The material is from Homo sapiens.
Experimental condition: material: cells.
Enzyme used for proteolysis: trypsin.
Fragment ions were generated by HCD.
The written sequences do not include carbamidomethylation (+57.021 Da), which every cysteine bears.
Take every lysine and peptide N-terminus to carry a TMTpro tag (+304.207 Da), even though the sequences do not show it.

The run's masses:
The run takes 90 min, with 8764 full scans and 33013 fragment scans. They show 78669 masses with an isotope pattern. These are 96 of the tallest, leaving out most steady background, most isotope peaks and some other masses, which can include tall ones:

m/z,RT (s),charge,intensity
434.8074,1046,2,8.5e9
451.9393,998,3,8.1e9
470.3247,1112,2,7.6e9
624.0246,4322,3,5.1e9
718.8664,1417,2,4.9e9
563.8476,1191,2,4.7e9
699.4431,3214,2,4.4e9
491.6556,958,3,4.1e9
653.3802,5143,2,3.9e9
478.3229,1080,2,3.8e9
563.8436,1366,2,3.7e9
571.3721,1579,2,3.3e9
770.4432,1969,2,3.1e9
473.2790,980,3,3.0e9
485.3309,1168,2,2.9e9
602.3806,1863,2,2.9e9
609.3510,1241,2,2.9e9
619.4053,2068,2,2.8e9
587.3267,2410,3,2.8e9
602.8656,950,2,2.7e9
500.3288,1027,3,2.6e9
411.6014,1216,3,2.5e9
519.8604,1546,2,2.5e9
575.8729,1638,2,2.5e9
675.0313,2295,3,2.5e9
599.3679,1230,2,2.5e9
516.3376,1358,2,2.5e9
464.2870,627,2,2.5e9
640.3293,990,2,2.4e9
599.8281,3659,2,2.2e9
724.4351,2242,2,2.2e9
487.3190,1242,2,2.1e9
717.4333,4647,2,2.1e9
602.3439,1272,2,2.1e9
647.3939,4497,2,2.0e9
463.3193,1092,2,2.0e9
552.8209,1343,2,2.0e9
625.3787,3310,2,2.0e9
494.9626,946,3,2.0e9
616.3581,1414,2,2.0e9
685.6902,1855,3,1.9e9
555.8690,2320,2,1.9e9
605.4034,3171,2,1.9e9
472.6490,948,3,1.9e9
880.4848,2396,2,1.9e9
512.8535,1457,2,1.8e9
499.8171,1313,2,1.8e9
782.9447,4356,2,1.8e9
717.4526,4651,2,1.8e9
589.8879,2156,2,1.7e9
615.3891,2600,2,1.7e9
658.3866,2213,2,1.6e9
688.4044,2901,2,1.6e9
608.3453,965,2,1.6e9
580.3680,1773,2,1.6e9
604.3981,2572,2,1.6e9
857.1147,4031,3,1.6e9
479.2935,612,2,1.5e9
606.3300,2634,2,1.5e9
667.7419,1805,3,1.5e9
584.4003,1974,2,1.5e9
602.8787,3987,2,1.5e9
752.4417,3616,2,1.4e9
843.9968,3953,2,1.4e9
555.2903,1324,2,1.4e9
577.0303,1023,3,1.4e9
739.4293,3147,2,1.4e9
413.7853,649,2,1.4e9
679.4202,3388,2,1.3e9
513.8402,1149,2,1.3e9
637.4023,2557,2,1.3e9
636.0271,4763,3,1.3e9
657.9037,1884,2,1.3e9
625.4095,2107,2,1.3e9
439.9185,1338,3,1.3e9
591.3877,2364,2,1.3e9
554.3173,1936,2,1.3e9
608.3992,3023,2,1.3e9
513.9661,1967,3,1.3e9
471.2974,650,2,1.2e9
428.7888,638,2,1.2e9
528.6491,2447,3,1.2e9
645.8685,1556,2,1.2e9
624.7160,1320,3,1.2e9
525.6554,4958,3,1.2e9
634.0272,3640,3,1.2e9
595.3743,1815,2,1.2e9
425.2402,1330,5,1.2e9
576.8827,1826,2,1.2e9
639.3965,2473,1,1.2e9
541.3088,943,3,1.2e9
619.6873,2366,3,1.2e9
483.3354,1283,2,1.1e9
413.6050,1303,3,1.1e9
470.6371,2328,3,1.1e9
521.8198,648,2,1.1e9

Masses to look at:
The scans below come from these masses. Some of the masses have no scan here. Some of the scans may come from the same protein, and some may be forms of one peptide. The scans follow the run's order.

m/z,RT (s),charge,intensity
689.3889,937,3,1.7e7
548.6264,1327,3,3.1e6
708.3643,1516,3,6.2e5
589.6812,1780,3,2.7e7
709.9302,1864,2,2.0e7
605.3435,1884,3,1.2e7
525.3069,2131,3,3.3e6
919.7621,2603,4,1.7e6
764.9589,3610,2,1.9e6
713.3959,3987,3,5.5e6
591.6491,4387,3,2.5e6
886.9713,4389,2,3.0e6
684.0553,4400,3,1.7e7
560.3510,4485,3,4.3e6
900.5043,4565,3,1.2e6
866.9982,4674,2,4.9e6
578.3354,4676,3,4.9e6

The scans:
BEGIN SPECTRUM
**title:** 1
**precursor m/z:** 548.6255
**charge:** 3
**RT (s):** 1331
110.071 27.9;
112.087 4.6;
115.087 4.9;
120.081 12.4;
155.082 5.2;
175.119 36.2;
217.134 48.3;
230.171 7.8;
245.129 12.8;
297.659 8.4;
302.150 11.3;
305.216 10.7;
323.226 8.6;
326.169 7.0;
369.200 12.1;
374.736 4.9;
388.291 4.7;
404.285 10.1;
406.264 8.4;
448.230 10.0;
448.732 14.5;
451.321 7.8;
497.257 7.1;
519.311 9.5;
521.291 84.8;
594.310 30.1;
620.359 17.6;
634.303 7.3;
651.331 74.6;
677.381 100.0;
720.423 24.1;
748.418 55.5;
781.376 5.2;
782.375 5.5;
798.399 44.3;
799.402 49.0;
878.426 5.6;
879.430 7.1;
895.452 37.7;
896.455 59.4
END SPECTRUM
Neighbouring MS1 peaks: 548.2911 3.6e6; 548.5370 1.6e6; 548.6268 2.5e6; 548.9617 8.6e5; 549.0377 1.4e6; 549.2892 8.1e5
What it could be:
#1 TDVGAPFGPQGHR selected as M+1: very strong
Peak identities: 175.119 -> y1; 369.200 -> y3; 497.257 -> y4; 594.310 -> y5; 297.659 -> y5²⁺; 651.331 -> y6; 326.169 -> y6²⁺; 798.399 -> y7; 895.452 -> y8; 448.230 -> y8²⁺; 406.264 -> b1; 521.291 -> b2; 620.359 -> b3; 677.381 -> b4; 748.418 -> b5; 634.303 -> y6-NH3; 781.376 -> y7-NH3; 878.426 -> y8-NH3; 720.423 -> a5; 155.082 -> internal GP; 217.134 -> internal PF-CO; 245.129 -> internal PF; 302.150 -> internal PFG; 110.071 -> immonium H; 112.087 -> immonium R-NH3; 120.081 -> immonium F; 305.216 -> cleaved tag; 448.732 -> y8²⁺+i; 782.375 -> y7-NH3+i; 799.402 -> y7+i; 879.430 -> y8-NH3+i; 896.455 -> y8+i

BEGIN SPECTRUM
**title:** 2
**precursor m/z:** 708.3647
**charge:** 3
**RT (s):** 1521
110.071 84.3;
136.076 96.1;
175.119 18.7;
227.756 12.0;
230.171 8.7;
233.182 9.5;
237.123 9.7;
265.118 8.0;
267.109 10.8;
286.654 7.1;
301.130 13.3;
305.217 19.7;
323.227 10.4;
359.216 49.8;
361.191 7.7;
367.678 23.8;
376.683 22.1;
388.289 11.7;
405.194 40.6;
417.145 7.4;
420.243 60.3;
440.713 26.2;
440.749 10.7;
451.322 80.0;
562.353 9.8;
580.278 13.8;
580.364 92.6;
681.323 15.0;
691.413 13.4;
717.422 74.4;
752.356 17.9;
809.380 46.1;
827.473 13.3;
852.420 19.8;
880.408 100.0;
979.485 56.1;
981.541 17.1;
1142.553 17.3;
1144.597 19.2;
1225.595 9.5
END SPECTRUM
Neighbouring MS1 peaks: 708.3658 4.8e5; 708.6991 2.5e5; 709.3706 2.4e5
What it could be:
#1 N(+0.98)CTAGAVYTYHEK: very strong
Peak identities: 451.322 -> y1; 580.364 -> y2; 717.422 -> y3; 359.216 -> y3²⁺; 440.749 -> y4²⁺; 981.541 -> y5; 1144.597 -> y6; 852.420 -> y12²⁺; 420.243 -> b1; 580.278 -> b2; 681.323 -> b3; 752.356 -> b4; 809.380 -> b5; 880.408 -> b6; 979.485 -> b7; 1142.553 -> b8; 562.353 -> y2-H2O; 1225.595 -> b9-H2O; 237.123 -> internal YT-CO; 265.118 -> internal YT; 267.109 -> internal HE; 301.130 -> internal YH; 110.071 -> immonium H; 136.076 -> immonium Y; 305.217 -> cleaved tag

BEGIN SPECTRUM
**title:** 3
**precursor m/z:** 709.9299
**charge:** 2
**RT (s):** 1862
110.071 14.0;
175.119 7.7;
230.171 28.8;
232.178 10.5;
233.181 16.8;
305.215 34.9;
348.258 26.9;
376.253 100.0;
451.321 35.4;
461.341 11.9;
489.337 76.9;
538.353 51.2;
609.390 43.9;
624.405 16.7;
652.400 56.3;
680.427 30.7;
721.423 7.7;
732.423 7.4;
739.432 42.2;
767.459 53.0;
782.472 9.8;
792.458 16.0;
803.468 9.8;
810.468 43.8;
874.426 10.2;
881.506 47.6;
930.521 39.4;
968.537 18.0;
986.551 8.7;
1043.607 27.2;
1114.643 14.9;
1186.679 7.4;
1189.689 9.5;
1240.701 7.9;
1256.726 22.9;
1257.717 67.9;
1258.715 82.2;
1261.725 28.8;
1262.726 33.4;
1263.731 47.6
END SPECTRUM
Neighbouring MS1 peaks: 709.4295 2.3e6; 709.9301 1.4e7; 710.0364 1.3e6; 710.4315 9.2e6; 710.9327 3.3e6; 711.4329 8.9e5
What it could be:
#1 ALYSAASK: very strong
Peak identities: 451.321 -> y1; 538.353 -> y2; 609.390 -> y3; 680.427 -> y4; 767.459 -> y5; 930.521 -> y6; 1043.607 -> y7; 376.253 -> b1; 489.337 -> b2; 652.400 -> b3; 739.432 -> b4; 810.468 -> b5; 881.506 -> b6; 968.537 -> b7; 721.423 -> b4-H2O; 792.458 -> b5-H2O; 348.258 -> a1; 461.341 -> a2; 624.405 -> a3; 782.472 -> a5; 305.215 -> cleaved tag

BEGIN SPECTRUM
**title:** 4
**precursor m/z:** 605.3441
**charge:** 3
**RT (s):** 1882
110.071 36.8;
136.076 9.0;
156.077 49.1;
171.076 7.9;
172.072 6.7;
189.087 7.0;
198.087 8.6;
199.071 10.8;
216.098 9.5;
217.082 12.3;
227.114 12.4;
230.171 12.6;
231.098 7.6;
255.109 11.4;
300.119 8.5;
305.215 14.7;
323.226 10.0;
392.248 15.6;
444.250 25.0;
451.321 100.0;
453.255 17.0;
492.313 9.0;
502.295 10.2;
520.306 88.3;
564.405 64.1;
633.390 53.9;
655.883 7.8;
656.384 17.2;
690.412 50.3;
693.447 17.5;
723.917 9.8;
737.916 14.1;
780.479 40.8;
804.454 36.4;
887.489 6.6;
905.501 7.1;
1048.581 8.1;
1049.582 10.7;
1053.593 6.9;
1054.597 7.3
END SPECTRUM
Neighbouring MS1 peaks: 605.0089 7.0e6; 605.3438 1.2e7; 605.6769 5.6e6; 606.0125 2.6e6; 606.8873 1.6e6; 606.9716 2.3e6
What it could be:
#1 SQIGNTESELK: very strong
Peak identities: 451.321 -> y1; 564.405 -> y2; 693.447 -> y3; 780.479 -> y4; 392.248 -> b1; 520.306 -> b2; 633.390 -> b3; 690.412 -> b4; 804.454 -> b5; 905.501 -> b6; 502.295 -> b2-H2O; 887.489 -> b6-H2O; 492.313 -> a2; 172.072 -> internal GN; 189.087 -> internal ES-CO; 198.087 -> internal NT-H2O; 199.071 -> internal ES-H2O; 216.098 -> internal NT; 217.082 -> internal ES; 231.098 -> internal TE; 305.215 -> cleaved tag

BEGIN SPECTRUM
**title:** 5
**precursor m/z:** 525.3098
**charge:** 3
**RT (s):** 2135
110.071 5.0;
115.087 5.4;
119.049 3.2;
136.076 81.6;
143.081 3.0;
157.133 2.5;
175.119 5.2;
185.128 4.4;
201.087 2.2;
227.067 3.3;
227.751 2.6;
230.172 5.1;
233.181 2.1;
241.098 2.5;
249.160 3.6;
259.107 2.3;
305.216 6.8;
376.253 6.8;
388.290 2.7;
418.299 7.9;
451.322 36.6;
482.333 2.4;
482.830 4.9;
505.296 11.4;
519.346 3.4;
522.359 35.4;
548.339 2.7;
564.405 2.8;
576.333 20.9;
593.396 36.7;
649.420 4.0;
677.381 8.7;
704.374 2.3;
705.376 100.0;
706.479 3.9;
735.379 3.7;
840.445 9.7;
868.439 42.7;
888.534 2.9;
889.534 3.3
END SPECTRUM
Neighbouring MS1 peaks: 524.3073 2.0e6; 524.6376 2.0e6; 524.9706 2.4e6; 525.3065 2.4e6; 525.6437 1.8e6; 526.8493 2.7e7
What it could be:
#1 AEAEYIAAK: very strong
Peak identities: 451.322 -> y1; 522.359 -> y2; 593.396 -> y3; 706.479 -> y4; 376.253 -> b1; 505.296 -> b2; 576.333 -> b3; 705.376 -> b4; 868.439 -> b5; 548.339 -> a3; 677.381 -> a4; 840.445 -> a5; 115.087 -> internal AA-CO; 143.081 -> internal AA; 157.133 -> internal IA-CO; 185.128 -> internal IA; 201.087 -> internal EA; 136.076 -> immonium Y; 305.216 -> cleaved tag

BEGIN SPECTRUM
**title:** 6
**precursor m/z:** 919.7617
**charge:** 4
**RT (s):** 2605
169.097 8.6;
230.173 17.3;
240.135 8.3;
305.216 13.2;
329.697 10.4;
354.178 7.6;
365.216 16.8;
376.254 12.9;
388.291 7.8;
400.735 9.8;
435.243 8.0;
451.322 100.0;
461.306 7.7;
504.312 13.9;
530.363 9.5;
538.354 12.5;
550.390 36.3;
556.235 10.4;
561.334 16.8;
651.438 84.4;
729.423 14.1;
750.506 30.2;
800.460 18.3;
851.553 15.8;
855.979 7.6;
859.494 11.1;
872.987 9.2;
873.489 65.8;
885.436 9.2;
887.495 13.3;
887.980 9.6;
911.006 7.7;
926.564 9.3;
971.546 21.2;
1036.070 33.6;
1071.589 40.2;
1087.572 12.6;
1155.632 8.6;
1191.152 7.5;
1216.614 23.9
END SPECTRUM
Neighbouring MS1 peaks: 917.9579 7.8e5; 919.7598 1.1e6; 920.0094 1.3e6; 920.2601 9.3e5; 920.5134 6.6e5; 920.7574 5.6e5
What it could be:
#1 AQGPAASAEEPKPVEAPAANSDQTVTVK: very strong
Peak identities: 451.322 -> y1; 550.390 -> y2; 651.438 -> y3; 750.506 -> y4; 851.553 -> y5; 376.254 -> b1; 504.312 -> b2; 561.334 -> b3; 729.423 -> b5; 800.460 -> b6; 887.495 -> b7; 1087.572 -> b9; 1216.614 -> b10; 873.489 -> b12²⁺; 971.546 -> b14²⁺; 1036.070 -> b15²⁺; 1071.589 -> b16²⁺; 1155.632 -> b18²⁺; 1191.152 -> b19²⁺; 859.494 -> a7; 169.097 -> internal PA; 240.135 -> internal PAA; 354.178 -> internal QGPA; 530.363 -> internal PK; 556.235 -> internal PAANSD; 926.564 -> internal PKPVEA; 305.216 -> cleaved tag

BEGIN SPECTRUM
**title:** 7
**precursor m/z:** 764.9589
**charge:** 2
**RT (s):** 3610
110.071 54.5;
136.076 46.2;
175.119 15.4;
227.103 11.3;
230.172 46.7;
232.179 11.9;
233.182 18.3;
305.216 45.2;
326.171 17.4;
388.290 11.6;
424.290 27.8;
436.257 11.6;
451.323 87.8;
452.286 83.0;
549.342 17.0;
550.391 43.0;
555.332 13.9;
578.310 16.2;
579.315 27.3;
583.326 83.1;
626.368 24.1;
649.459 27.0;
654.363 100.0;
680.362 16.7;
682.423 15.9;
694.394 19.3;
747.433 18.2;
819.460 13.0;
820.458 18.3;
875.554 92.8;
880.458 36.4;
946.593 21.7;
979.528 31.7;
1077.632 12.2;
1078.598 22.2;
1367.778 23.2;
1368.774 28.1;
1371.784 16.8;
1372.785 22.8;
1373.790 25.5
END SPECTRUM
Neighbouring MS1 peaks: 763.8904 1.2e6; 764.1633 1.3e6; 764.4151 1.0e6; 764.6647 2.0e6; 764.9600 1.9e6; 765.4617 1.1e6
What it could be:
#1 FMAPEVVK: very strong
Peak identities: 451.323 -> y1; 550.391 -> y2; 649.459 -> y3; 875.554 -> y5; 946.593 -> y6; 1077.632 -> y7; 452.286 -> b1; 583.326 -> b2; 654.363 -> b3; 880.458 -> b5; 979.528 -> b6; 1078.598 -> b7; 424.290 -> a1; 555.332 -> a2; 626.368 -> a3; 227.103 -> internal PE; 326.171 -> internal PEV; 305.216 -> cleaved tag

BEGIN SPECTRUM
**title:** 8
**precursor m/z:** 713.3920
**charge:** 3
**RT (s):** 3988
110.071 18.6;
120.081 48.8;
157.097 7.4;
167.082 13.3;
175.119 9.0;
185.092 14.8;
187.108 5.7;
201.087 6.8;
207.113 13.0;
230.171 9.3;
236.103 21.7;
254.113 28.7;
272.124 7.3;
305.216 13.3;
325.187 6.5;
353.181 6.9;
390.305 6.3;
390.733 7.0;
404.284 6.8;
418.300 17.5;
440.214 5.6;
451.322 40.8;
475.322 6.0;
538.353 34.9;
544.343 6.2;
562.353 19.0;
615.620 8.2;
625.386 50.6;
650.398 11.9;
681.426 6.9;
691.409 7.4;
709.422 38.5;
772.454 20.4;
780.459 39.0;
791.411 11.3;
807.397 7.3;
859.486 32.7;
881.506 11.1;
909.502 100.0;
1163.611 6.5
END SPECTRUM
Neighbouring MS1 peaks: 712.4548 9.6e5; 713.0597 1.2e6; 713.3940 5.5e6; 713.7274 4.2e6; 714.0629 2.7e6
What it could be:
#1 IGSFAEPSSVSFSSK: very strong
Peak identities: 451.322 -> y1; 538.353 -> y2; 625.386 -> y3; 772.454 -> y4; 859.486 -> y5; 418.300 -> b1; 475.322 -> b2; 562.353 -> b3; 709.422 -> b4; 780.459 -> b5; 909.502 -> b6; 544.343 -> b3-H2O; 691.409 -> b4-H2O; 390.305 -> a1; 681.426 -> a4; 881.506 -> a6; 157.097 -> internal PS-CO; 167.082 -> internal PS-H2O; 185.092 -> internal PS; 187.108 -> internal SV; 201.087 -> internal AE; 254.113 -> internal PSS-H2O; 272.124 -> internal PSS; 120.081 -> immonium F; 305.216 -> cleaved tag

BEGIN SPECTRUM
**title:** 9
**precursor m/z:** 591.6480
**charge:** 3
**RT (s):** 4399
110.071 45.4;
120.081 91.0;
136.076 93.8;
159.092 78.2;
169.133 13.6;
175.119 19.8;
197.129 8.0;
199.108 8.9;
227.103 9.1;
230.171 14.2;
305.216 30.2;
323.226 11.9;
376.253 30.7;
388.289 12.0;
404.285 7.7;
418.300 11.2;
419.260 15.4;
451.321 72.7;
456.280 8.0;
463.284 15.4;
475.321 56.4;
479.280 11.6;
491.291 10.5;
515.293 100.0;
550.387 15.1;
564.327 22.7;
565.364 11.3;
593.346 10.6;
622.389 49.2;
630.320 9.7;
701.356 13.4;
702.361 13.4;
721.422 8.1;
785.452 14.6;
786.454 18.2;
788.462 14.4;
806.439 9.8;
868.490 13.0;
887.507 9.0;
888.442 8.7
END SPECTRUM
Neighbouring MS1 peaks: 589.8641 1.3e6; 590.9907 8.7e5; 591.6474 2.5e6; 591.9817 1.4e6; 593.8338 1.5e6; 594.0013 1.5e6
What it could be:
#1 AVFYTWADPVGSR: very strong
Peak identities: 175.119 -> y1; 515.293 -> y5; 630.320 -> y6; 701.356 -> y7; 376.253 -> b1; 475.321 -> b2; 622.389 -> b3; 785.452 -> b4; 868.490 -> b5-H2O; 169.133 -> internal PV-CO; 197.129 -> internal PV; 120.081 -> immonium F; 136.076 -> immonium Y; 159.092 -> immonium W; 305.216 -> cleaved tag

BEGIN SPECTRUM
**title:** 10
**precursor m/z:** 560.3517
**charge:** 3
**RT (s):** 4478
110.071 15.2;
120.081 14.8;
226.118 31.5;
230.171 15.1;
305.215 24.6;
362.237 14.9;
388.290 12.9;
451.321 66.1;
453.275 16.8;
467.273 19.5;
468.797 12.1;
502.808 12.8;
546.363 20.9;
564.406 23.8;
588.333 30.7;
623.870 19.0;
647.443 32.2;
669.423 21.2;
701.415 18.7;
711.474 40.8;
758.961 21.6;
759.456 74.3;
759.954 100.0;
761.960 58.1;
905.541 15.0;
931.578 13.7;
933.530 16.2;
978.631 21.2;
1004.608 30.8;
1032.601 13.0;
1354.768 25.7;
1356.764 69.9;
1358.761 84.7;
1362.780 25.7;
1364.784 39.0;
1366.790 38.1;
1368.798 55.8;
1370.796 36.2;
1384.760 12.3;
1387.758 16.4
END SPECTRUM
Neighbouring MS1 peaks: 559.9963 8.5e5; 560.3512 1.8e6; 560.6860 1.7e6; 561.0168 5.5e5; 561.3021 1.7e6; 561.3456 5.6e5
What it could be: no peptide assigned

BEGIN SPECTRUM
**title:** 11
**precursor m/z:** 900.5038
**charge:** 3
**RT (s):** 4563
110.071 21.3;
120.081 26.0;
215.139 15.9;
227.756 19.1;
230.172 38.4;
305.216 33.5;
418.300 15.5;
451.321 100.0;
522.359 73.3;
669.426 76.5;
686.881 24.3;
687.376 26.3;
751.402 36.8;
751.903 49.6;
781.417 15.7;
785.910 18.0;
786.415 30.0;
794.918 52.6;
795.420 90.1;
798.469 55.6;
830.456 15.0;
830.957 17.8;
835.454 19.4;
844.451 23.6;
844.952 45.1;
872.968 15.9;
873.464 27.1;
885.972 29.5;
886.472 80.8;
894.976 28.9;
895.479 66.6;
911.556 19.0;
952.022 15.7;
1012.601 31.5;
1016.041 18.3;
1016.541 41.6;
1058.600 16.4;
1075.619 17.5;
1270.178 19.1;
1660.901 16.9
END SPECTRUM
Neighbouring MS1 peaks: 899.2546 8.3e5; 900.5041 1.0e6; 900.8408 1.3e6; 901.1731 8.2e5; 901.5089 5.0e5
What it could be:
#1 LERPFQPAEESVTLEFAK: very strong
Peak identities: 451.321 -> y1; 522.359 -> y2; 669.426 -> y3; 798.469 -> y4; 911.556 -> y5; 1012.601 -> y6; 418.300 -> b1; 1075.619 -> b6; 686.881 -> b9²⁺; 751.402 -> b10²⁺; 794.918 -> b11²⁺; 844.451 -> b12²⁺; 894.976 -> b13²⁺; 1016.041 -> b15²⁺; 1058.600 -> b6-NH3; 785.910 -> b11-H2O²⁺; 835.454 -> b12-H2O²⁺; 885.972 -> b13-H2O²⁺; 886.472 -> b13-NH3²⁺; 215.139 -> internal TL; 120.081 -> immonium F; 305.216 -> cleaved tag; 751.903 -> b10²⁺+i; 786.415 -> b11-H2O²⁺+i; 795.420 -> b11²⁺+i; 844.952 -> b12²⁺+i; 1016.541 -> b15²⁺+i

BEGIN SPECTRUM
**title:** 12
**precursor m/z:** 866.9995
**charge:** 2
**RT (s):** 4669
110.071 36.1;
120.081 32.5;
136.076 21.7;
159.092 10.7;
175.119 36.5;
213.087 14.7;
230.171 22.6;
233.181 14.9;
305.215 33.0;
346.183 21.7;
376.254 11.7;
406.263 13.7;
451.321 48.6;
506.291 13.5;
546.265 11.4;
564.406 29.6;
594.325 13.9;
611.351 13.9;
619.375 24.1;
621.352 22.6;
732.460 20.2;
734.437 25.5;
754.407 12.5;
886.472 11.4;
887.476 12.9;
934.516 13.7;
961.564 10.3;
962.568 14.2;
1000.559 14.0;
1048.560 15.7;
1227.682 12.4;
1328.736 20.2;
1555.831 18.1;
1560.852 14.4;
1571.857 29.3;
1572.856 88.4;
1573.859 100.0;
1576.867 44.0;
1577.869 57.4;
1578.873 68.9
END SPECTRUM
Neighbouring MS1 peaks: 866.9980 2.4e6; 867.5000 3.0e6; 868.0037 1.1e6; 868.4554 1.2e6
What it could be:
#1 TTNLINLLAENGR: very strong
Peak identities: 175.119 -> y1; 346.183 -> y3; 546.265 -> y5; 886.472 -> y8; 406.263 -> b1; 621.352 -> b3; 734.437 -> b4; 961.564 -> b6; 305.215 -> cleaved tag; 887.476 -> y8+i

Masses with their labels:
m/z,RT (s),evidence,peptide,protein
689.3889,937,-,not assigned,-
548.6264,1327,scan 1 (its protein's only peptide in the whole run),TDVGAPFGPQGHR selected as M+1,BCL9 (rests on one peptide)
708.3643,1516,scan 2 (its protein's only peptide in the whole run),N(+0.98)CTAGAVYTYHEK,NOSIP (rests on one peptide)
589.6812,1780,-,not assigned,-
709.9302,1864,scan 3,ALYSAASK,ATP5PO
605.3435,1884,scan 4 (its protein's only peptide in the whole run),SQIGNTESELK,GDAP1 (rests on one peptide)
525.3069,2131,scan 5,AEAEYIAAK,GORAB
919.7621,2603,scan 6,AQGPAASAEEPKPVEAPAANSDQTVTVK,BASP1
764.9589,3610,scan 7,FMAPEVVK,CASK
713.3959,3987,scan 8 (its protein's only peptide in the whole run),IGSFAEPSSVSFSSK,KMT2A (rests on one peptide)
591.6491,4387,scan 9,AVFYTWADPVGSR,VPS13A
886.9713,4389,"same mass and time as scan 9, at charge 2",AVFYTWADPVGSR,VPS13A
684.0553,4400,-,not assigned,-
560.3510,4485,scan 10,not assigned,-
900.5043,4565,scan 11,LERPFQPAEESVTLEFAK,GORAB
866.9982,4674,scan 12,TTNLINLLAENGR,ATP5PO
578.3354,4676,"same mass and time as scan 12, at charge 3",TTNLINLLAENGR,ATP5PO

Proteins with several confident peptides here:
- Scans 3 and 12: 2 peptides of ATP synthase peripheral stalk subunit OSCP, mitochondrial (ATP5PO, P48047). These scans cover residues 44-51 and 105-117 of its 213 residues.
- Scans 5 and 11: 2 peptides of RAB6-interacting golgin (GORAB, Q5T7V8). These scans cover residues 227-235 and 307-324 of its 369 residues.